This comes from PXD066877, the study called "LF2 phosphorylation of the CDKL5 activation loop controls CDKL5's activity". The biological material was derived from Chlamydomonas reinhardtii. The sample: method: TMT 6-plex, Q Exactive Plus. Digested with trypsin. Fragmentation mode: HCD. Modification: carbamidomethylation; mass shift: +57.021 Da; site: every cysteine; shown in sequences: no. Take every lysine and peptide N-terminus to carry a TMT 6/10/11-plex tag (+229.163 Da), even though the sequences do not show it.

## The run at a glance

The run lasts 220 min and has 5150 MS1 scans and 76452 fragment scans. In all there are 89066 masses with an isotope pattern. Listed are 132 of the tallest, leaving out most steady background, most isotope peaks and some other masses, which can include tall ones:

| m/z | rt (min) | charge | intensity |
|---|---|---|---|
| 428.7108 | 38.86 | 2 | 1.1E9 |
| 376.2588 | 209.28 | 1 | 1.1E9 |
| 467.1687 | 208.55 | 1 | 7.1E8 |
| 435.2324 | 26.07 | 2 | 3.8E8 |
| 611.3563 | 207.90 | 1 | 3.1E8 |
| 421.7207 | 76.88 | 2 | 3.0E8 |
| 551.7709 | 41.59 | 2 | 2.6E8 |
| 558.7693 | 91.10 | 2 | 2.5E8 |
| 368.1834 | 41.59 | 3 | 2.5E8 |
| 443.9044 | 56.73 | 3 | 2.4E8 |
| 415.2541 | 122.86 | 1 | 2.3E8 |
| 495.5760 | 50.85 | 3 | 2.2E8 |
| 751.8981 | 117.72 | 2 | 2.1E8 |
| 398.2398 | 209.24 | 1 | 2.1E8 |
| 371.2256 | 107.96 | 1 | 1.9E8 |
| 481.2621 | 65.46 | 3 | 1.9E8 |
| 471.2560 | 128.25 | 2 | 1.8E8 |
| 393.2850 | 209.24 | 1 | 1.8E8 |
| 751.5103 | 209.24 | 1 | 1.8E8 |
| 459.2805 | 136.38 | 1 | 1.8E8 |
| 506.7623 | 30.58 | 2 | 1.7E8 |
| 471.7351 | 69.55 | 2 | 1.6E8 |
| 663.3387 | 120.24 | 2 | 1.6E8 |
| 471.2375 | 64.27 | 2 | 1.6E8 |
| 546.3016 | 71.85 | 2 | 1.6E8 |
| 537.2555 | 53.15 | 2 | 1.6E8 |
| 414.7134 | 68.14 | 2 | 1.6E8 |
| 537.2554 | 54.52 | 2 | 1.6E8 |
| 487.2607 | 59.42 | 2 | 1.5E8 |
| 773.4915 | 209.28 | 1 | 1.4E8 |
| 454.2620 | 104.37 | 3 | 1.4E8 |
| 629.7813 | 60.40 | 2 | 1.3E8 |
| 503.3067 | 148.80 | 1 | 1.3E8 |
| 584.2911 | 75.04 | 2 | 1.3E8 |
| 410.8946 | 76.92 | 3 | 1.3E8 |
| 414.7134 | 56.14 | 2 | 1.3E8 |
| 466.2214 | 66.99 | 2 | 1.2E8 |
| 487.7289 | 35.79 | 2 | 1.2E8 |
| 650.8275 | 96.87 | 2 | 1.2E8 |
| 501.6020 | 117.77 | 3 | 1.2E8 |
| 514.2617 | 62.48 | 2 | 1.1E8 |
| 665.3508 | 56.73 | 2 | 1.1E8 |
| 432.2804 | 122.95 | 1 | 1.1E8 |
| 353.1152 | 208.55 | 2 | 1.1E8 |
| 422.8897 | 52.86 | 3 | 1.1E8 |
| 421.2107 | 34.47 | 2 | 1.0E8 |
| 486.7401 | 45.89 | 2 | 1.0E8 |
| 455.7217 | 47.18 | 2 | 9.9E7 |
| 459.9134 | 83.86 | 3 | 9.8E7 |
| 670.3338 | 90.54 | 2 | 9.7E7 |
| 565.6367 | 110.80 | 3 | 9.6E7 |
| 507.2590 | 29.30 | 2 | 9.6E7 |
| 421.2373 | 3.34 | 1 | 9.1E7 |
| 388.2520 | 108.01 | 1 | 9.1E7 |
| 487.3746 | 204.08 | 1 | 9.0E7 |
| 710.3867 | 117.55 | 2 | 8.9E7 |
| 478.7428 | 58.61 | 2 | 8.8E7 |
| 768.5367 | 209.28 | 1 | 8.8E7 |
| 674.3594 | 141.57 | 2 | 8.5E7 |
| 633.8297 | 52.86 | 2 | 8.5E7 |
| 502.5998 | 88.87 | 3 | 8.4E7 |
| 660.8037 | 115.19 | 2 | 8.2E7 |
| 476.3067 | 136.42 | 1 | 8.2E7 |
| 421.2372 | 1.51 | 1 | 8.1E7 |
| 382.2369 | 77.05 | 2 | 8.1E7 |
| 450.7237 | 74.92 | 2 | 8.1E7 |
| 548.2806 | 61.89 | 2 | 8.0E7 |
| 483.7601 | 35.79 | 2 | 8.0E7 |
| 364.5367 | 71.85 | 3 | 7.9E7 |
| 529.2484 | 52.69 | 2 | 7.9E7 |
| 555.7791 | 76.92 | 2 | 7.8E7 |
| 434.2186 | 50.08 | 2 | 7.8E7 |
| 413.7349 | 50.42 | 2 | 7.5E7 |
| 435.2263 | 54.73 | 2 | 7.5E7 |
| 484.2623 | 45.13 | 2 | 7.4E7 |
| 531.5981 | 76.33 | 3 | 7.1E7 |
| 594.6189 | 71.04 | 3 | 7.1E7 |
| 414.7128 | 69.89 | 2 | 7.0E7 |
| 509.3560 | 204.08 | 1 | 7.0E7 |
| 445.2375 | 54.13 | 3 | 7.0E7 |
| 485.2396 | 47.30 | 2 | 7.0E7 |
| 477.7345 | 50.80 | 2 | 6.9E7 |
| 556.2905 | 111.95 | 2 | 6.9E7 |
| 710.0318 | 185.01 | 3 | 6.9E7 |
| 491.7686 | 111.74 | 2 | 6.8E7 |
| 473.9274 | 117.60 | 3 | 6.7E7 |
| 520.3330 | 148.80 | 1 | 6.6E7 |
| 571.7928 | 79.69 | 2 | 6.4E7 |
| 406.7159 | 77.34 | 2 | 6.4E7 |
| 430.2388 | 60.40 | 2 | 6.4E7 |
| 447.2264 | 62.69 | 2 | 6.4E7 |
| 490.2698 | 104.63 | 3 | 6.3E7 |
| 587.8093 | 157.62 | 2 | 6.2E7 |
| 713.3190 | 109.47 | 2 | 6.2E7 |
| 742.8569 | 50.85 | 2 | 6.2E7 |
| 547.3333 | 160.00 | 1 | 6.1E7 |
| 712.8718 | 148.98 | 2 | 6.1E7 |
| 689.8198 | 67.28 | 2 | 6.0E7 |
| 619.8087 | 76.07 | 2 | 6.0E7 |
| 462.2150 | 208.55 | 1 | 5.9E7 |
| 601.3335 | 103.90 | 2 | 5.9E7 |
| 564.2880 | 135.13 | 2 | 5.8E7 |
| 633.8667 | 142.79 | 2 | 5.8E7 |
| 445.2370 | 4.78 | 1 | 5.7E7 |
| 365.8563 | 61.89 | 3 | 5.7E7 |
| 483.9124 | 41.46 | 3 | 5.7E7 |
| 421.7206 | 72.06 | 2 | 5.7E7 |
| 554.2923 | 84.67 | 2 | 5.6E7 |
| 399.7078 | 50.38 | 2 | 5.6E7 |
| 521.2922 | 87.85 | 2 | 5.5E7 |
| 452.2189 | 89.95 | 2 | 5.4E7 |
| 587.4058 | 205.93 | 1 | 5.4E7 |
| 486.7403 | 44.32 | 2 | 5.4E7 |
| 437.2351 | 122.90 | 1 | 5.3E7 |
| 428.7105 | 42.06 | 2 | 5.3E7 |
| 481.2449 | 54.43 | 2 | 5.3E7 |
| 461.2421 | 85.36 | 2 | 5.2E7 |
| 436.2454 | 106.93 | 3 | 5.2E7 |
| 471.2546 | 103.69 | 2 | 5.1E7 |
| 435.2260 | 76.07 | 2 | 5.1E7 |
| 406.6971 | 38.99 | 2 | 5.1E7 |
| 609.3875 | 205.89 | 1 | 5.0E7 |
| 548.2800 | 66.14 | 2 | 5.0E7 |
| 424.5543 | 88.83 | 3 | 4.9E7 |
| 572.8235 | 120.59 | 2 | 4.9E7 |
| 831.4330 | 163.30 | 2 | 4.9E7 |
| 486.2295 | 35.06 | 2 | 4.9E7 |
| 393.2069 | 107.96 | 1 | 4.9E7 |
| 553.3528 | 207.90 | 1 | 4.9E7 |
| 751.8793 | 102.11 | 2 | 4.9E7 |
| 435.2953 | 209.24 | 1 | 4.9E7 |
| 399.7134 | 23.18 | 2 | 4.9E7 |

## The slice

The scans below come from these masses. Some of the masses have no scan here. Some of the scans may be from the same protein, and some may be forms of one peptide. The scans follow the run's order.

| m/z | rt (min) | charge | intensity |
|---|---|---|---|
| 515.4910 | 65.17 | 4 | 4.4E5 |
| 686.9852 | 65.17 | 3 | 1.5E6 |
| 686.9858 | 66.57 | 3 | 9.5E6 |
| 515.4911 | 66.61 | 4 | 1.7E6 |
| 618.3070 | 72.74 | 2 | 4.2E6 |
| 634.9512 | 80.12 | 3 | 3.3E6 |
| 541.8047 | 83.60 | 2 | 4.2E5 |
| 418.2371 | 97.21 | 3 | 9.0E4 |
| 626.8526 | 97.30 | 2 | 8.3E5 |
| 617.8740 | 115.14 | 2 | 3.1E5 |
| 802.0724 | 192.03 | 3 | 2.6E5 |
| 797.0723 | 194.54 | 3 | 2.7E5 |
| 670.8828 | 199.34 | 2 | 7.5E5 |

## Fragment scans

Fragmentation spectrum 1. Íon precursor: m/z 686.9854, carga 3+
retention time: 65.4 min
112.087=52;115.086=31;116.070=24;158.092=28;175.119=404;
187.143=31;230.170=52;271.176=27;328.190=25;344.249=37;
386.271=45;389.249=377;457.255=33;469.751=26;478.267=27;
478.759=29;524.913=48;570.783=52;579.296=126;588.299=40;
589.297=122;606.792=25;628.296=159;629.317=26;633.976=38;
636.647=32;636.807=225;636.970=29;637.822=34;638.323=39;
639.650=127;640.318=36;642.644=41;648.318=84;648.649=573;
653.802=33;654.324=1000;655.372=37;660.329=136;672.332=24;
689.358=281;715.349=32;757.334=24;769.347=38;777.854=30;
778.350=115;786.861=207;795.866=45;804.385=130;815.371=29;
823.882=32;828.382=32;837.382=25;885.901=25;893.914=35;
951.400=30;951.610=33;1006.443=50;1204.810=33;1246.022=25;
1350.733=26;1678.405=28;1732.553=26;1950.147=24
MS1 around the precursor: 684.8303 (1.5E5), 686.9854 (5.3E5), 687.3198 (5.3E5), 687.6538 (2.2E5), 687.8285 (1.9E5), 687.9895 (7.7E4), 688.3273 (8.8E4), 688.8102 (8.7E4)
Possible identities:
#1 RGET[Phospho]SGRSDDNADTIR: 98%
Protein: adenylate kinase (CHLRE_01g029750v5, A0A2K3E6L7)
Peak assignments:
imm R-17	112.087
y1-17	158.092
y1	175.119
tag ion	230.170
y2-17	271.176
b4-98^2	328.190
b1	386.271
y3	389.249
b7-98^2	478.267
b9-98^2	579.296
b10-98^2	636.807
y12^2	653.802
precursor-98^3	654.324
b4-98	655.372
y6-17	672.332
y6	689.358
b13-98^2	786.861
y7	804.385
b14-98^2	837.382
y9	1006.443

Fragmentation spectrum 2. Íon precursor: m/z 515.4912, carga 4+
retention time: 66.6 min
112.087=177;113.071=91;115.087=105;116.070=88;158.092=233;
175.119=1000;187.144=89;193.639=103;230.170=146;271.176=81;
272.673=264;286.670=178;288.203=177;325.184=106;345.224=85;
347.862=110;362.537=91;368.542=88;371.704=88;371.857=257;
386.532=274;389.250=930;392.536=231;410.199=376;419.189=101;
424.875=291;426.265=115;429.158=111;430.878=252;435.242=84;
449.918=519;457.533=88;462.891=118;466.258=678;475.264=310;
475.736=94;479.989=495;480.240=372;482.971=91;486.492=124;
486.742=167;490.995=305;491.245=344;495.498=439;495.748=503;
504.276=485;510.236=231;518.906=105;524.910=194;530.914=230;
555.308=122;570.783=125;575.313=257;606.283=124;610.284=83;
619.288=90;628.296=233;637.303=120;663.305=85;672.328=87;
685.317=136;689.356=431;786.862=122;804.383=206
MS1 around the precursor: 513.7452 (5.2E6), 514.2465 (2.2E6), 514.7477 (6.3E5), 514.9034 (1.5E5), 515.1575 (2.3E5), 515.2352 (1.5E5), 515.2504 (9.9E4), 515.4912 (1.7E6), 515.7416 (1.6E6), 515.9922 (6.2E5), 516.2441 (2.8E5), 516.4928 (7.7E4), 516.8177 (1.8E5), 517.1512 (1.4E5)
The same neutral mass as scan 1, in a different charge state. A modification may sit on another residue here, which would move the fragments between the two sites. Recurring here: that scan's y1, y3, y6 and y7.
Possible identities:
#1 RGETS[Phospho]GRSDDNADTIR: 60%
#2 RGET[Phospho]SGRSDDNADTIR: 35%
Protein: adenylate kinase (CHLRE_01g029750v5, A0A2K3E6L7)
Peak assignments, taking the likeliest candidate:
imm R-17	112.087
y1-17	158.092
y1	175.119
b1^2	193.639
tag ion	230.170
y2-17	271.176
b3^2	286.670
y2	288.203
b5-98^2	371.704
y3	389.250
b9^3	419.189
b2-17	426.265
b10^3	457.533
precursor-98^4	490.995
precursor-98^4+i	491.245
y4	504.276
b3-17	555.308
y5	575.313
y11^2	610.284
y6-17	672.328
y6	689.356
b13-98^2	786.862
y7	804.383

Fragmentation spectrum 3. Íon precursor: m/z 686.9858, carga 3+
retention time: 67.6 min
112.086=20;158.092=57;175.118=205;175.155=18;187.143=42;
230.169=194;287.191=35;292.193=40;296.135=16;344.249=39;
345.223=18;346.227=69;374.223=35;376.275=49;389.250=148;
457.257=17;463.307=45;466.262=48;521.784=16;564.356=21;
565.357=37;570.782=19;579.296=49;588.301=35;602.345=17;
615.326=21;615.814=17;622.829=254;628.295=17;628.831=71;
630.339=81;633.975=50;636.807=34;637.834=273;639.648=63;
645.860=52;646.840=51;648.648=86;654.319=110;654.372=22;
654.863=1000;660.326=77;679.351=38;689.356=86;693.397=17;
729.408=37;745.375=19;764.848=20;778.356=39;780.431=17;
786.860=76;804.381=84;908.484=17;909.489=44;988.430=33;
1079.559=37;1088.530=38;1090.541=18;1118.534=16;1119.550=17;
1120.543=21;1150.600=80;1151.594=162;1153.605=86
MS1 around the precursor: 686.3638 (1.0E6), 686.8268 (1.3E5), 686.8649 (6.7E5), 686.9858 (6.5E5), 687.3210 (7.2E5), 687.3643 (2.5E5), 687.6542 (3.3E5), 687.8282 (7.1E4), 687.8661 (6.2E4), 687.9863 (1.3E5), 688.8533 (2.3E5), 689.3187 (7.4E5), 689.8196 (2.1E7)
The same precursor as scan 1, but 2 min later. A modification may sit on another residue here, which would move the fragments between the two sites. The peaks in common include that scan's y1, y3, y6 and y7.
Possible identities:
#1 RGETSGRS[Phospho]DDNADTIR: 60%
#2 RGETS[Phospho]GRSDDNADTIR: 15%
#3 RGET[Phospho]SGRSDDNADTIR: 15%
Protein: adenylate kinase (CHLRE_01g029750v5, A0A2K3E6L7)
Peak assignments, taking the likeliest candidate:
imm R-17	112.086
y1-17	158.092
y1	175.118
tag ion	230.169
y3	389.250
b8-98^2	521.784
b9-98^2	579.296
b10-98^2	636.807
precursor-98^3	654.319
y6	689.356
b13-98^2	786.860
y7	804.381
y9-98	988.430

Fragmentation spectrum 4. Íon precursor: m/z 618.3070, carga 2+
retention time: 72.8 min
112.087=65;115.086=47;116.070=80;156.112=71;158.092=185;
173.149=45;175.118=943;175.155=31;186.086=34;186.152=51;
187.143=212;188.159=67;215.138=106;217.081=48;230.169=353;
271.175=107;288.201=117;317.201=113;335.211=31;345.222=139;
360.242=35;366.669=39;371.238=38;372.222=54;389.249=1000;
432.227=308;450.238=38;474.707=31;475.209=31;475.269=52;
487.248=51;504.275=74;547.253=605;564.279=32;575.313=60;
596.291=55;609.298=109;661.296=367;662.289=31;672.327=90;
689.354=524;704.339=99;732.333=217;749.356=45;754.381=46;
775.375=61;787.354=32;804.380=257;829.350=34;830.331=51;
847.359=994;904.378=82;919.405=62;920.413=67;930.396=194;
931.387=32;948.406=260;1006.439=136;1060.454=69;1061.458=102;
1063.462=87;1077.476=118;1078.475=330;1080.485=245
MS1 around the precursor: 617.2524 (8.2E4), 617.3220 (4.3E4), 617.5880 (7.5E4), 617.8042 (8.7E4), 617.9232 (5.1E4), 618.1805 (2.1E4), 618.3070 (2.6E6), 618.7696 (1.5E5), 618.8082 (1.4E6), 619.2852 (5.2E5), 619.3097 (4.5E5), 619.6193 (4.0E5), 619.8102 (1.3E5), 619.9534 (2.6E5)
Relative to scan 1, this peptide measures about 823.33 Da lighter. The peaks in common include scan 1's y1, y3, y6 and y7.
Possible identities:
#1 SDDNADTIR: 99%
Protein: adenylate kinase (CHLRE_01g029750v5, A0A2K3E6L7)
Peak assignments:
imm R-17	112.087
y1-17	158.092
y1	175.118
internal NA	186.086
internal TI-28	187.143
internal TI	215.138
internal DT	217.081
tag ion	230.169
y2-17	271.175
y2	288.201
b1	317.201
y3-18	371.238
y3-17	372.222
y3	389.249
b2	432.227
y4-17	487.248
y4	504.275
b3	547.253
y5	575.313
precursor-18^2	609.298
b4	661.296
y6-17	672.327
y6	689.354
a5	704.339
b5	732.333
y7-17	787.354
y7	804.380
b6-18	829.350
b6-17	830.331
b6	847.359
y8	919.405
a7	920.413
b7-18	930.396
b7-17	931.387
b7	948.406

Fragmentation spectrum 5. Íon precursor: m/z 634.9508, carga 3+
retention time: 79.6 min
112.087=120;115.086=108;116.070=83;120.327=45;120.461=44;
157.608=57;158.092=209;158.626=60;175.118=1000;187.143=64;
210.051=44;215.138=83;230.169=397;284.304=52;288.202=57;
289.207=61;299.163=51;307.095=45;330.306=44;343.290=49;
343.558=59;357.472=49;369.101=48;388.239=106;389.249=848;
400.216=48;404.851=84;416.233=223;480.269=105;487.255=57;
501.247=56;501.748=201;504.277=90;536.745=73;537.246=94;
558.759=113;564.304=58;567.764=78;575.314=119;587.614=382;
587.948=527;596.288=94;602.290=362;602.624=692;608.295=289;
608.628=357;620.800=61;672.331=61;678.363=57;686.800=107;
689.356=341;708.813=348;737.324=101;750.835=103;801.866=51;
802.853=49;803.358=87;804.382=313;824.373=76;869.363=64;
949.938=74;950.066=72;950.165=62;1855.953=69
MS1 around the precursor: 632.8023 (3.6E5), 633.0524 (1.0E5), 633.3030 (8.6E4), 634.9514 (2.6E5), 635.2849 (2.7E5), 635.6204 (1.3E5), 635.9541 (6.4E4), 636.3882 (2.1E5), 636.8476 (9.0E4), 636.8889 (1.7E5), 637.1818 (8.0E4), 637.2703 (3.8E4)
Possible identities:
#1 GETS[Phospho]GRSDDNADTIR: 45%
#2 GET[Phospho]SGRSDDNADTIR: 45%
#3 GETSGRS[Phospho]DDNADTIR: 5%
Protein: adenylate kinase (CHLRE_01g029750v5, A0A2K3E6L7)
Peak assignments, taking the likeliest candidate:
imm R-17	112.087
y1-17	158.092
y1	175.118
internal TI-28	187.143
internal TI	215.138
tag ion	230.169
y2	288.202
a2	388.239
y3	389.249
b6-98^2	400.216
b2	416.233
b8-98^2	501.247
y4	504.277
b9-98^2	558.759
y5	575.314
precursor-98^3	602.290
precursor-98^3+i	602.624
y6-17	672.331
y6	689.356
b12-98^2	708.813
y7	804.382

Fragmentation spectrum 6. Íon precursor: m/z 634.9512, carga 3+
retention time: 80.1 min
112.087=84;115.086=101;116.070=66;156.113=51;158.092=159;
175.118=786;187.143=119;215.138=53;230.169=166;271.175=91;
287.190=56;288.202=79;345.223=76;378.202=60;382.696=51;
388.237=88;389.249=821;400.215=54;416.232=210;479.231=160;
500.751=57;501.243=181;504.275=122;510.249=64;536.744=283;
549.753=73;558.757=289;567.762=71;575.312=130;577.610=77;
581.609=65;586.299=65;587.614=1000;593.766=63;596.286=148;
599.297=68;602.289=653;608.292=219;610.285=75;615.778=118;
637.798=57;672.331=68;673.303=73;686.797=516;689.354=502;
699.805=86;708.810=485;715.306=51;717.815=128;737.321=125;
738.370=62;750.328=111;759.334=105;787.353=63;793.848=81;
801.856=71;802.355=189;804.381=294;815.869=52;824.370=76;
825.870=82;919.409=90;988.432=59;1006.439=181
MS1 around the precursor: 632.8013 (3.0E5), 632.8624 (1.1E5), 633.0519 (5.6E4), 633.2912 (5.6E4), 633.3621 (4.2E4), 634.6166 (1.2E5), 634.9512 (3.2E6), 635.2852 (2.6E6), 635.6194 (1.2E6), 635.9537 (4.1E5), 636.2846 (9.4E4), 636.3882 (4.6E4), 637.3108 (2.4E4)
Compared with scan 1, this peptide measures about 156.10 Da lighter. Recurring here: scan 1's y1, y3, y6, y7 and y9.
Possible identities:
#1 GETS[Phospho]GRSDDNADTIR: 70%
#2 GET[Phospho]SGRSDDNADTIR: 25%
Protein: adenylate kinase (CHLRE_01g029750v5, A0A2K3E6L7)
Peak assignments, taking the likeliest candidate:
imm R-17	112.087
y1-17	158.092
y1	175.118
internal TI-28	187.143
internal TI	215.138
tag ion	230.169
y2-17	271.175
b1	287.190
y2	288.202
a2	388.237
y3	389.249
b6-98^2	400.215
b2	416.232
b8-98^2	501.243
y4	504.275
b9-98^2	558.757
y5	575.312
b4-98	586.299
precursor-98^3	602.289
y11^2	610.285
b10-98^2	615.778
y6-17	672.331
y6	689.354
b12-98^2	708.810
b13-98^2	759.334
y7-17	787.353
y7	804.381
b14-98^2	815.869
y8	919.409
y9-18	988.432
y9	1006.439

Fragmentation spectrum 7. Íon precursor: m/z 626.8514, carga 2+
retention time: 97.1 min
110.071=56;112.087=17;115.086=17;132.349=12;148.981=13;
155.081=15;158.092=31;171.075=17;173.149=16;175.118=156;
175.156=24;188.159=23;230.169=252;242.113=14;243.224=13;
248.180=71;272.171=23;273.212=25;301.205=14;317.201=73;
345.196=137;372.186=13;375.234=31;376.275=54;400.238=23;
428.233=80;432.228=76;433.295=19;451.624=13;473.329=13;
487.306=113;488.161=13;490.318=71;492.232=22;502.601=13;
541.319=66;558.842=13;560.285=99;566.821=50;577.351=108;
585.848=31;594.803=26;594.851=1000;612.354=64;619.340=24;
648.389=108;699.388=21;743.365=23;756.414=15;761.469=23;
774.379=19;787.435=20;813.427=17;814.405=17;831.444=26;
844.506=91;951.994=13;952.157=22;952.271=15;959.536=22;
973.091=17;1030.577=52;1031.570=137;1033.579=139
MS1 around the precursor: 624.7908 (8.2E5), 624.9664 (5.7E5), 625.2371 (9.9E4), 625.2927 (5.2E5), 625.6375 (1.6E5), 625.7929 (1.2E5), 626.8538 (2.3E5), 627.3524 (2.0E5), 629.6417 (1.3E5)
Possible identities:
#1 DM[Oxidation]IASGGK: 99%
Protein: adenylate kinase (CHLRE_01g029750v5, A0A2K3E6L7)
Peak assignments:
tag ion	230.169
a1	317.201
b1	345.196
y1	376.275
b2-64	428.233
y2	433.295
y3	490.318
b2	492.232
b3-64	541.319
y4	577.351
precursor-64^2	594.851
b4-64	612.354
y5	648.389
b5-64	699.388
y6	761.469
b7-64	813.427
y7-64	844.506

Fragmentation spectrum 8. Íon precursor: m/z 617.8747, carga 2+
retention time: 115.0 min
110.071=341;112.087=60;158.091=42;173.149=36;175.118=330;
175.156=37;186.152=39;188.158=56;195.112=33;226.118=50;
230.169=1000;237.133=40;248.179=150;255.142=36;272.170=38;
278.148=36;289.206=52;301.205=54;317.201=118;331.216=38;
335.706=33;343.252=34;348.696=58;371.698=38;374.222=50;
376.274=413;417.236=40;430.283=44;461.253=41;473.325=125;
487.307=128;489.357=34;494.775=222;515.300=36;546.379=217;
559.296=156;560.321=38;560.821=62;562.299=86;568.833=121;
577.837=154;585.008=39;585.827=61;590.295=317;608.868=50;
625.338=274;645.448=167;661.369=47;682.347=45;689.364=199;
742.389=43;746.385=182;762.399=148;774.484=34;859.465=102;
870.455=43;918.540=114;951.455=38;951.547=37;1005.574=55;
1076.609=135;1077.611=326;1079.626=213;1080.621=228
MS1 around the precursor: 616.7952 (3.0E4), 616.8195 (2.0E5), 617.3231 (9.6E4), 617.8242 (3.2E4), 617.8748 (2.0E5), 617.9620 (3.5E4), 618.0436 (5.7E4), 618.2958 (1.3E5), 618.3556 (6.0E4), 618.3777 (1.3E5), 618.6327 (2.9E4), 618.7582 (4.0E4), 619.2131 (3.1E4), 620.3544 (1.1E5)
Possible identities:
#1 SGSEVGLK: 99%
Protein: adenylate kinase (CHLRE_01g029750v5, A0A2K3E6L7)
Peak assignments:
tag ion	230.169
a1	289.206
b1	317.201
b2	374.222
y1	376.274
b3	461.253
y2	489.357
y3	546.379
a4	562.299
b4	590.295
precursor-18^2	608.868
y4	645.448
a5	661.369
b5	689.364
b6	746.385
y5	774.484
b7	859.465
y7	918.540

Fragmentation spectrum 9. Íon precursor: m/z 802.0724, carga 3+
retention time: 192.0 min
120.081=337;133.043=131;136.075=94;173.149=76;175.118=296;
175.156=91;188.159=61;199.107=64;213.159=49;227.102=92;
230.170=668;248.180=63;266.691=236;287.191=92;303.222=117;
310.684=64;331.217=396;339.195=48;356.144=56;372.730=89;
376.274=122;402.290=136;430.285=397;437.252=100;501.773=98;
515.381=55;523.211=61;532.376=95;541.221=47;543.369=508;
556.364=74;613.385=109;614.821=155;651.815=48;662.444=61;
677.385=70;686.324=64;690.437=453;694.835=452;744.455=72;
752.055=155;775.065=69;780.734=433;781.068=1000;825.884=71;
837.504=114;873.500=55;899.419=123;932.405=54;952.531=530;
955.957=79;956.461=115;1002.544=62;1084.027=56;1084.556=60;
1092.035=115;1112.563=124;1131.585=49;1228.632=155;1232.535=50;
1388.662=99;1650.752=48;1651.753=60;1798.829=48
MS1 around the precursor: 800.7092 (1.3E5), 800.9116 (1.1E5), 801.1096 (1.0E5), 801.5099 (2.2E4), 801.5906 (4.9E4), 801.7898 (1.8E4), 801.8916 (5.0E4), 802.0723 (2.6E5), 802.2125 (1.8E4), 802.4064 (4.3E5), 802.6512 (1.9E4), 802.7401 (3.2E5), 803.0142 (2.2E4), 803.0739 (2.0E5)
Possible identities:
#1 TVLFFDCPEEEM[Oxidation]EKR: 99%
Protein: adenylate kinase (CHLRE_01g029750v5, A0A2K3E6L7)
Peak assignments:
imm F	120.081
imm C(cam)	133.043
y1	175.118
tag ion	230.170
y2^2	266.691
a1	303.222
b1	331.217
internal PEE	356.144
a2	402.290
b2	430.285
y2	532.376
b3	543.369
a4	662.444
b4	690.437
y4-64	744.455
precursor-64^3	780.734
precursor-64^3+i	781.068
b5	837.504
y5-64	873.500
b6	952.531
y6-64	1002.544
b7	1112.563
y7-64	1131.585
y8-64	1228.632
y9-64	1388.662
y11-64	1650.752
y11-64+i	1651.753

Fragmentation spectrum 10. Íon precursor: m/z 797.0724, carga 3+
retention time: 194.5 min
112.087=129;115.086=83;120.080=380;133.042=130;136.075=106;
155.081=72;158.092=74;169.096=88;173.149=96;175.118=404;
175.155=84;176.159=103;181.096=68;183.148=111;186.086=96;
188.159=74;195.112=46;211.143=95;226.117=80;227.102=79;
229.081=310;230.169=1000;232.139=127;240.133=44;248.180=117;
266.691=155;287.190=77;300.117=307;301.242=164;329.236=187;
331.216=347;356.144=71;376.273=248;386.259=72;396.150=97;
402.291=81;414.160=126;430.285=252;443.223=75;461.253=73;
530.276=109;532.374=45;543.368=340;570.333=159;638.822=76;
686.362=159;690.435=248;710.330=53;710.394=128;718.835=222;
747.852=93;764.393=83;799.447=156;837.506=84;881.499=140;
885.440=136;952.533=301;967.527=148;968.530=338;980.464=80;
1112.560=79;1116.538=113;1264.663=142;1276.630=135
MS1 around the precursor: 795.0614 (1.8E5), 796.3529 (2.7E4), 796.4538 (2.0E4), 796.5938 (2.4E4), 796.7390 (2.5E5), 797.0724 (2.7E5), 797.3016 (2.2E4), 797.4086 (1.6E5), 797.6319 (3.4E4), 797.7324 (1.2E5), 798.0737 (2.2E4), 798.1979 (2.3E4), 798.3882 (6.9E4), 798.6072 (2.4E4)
Possible identities:
#1 TVLFFDCPEEEMEKR picked at isotope +1: 99%
Protein: adenylate kinase (CHLRE_01g029750v5, A0A2K3E6L7)
Peak assignments:
imm R-17	112.087
imm F	120.080
imm C(cam)	133.042
y1-17	158.092
y1	175.118
tag ion	230.169
y2^2	266.691
b1	331.216
internal PEE	356.144
a2	402.291
b2	430.285
y5^2	461.253
y2	532.374
b3	543.368
y8^2	638.822
b4	690.435
y9^2	718.835
b5	837.506
b6	952.533
b7	1112.560
y8	1276.630

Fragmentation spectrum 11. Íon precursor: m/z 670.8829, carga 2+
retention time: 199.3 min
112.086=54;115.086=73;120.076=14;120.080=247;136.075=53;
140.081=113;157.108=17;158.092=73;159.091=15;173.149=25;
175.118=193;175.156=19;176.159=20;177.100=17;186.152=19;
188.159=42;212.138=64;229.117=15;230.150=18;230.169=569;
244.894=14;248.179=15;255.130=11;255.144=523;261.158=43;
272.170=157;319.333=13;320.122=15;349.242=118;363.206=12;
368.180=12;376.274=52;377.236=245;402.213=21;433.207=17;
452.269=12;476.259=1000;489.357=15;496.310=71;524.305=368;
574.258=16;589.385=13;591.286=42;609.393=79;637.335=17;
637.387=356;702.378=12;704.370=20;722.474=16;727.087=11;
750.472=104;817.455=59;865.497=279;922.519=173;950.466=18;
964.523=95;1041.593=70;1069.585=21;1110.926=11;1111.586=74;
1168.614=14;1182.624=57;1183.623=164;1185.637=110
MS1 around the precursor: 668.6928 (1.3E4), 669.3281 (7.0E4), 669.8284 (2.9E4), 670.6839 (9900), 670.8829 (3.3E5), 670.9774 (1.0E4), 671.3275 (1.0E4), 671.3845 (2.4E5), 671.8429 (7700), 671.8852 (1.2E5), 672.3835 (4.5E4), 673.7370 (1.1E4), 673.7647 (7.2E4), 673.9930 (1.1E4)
Possible identities:
#1 FFLIDGFPR: 99%
Protein: adenylate kinase (CHLRE_01g029750v5, A0A2K3E6L7)
Peak assignments:
imm R-17	112.086
imm F	120.080
y1-18	157.108
y1-17	158.092
y1	175.118
internal ID	229.117
tag ion	230.169
y2-17	255.144
internal FL	261.158
y2	272.170
internal DGF	320.122
a1	349.242
b1	377.236
y3-17	402.213
internal IDGF	433.207
y4	476.259
a2	496.310
b2	524.305
y5-17	574.258
y5	591.286
a3	609.393
b3	637.387
y6	704.370
a4	722.474
b4	750.472
y7	817.455
b5	865.497
b6	922.519
y8	964.523
a7	1041.593
b7	1069.585

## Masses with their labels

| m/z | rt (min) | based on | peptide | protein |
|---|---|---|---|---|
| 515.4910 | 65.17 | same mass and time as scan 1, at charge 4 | RGET[Phospho]SGRSDDNADTIR | adenylate kinase (A0A2K3E6L7) |
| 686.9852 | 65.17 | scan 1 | RGET[Phospho]SGRSDDNADTIR | adenylate kinase (A0A2K3E6L7) |
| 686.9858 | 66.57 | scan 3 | RGETSGRS[Phospho]DDNADTIR (site uncertain) | adenylate kinase (A0A2K3E6L7) |
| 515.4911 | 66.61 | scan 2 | RGETS[Phospho]GRSDDNADTIR (site uncertain) | adenylate kinase (A0A2K3E6L7) |
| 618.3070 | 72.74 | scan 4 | SDDNADTIR | adenylate kinase (A0A2K3E6L7) |
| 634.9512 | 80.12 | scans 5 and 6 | GETS[Phospho]GRSDDNADTIR (site uncertain) | adenylate kinase (A0A2K3E6L7) |
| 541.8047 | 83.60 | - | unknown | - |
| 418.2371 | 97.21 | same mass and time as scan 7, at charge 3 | DM[Oxidation]IASGGK | adenylate kinase (A0A2K3E6L7) |
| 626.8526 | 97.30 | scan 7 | DM[Oxidation]IASGGK | adenylate kinase (A0A2K3E6L7) |
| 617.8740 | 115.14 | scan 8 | SGSEVGLK | adenylate kinase (A0A2K3E6L7) |
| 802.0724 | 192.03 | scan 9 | TVLFFDCPEEEM[Oxidation]EKR | adenylate kinase (A0A2K3E6L7) |
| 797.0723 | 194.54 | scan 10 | TVLFFDCPEEEMEKR picked at isotope +1 | adenylate kinase (A0A2K3E6L7) |
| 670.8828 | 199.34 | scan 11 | FFLIDGFPR | adenylate kinase (A0A2K3E6L7) |

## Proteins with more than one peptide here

- Scans 1, 2, 3, 4, 5, 6, 7, 8, 9, 10 and 11: 7 peptides of adenylate kinase (CHLRE_01g029750v5, A0A2K3E6L7). These scans cover residues 102-109, 132-148, 165-179 and 183-198 of its 1747 residues.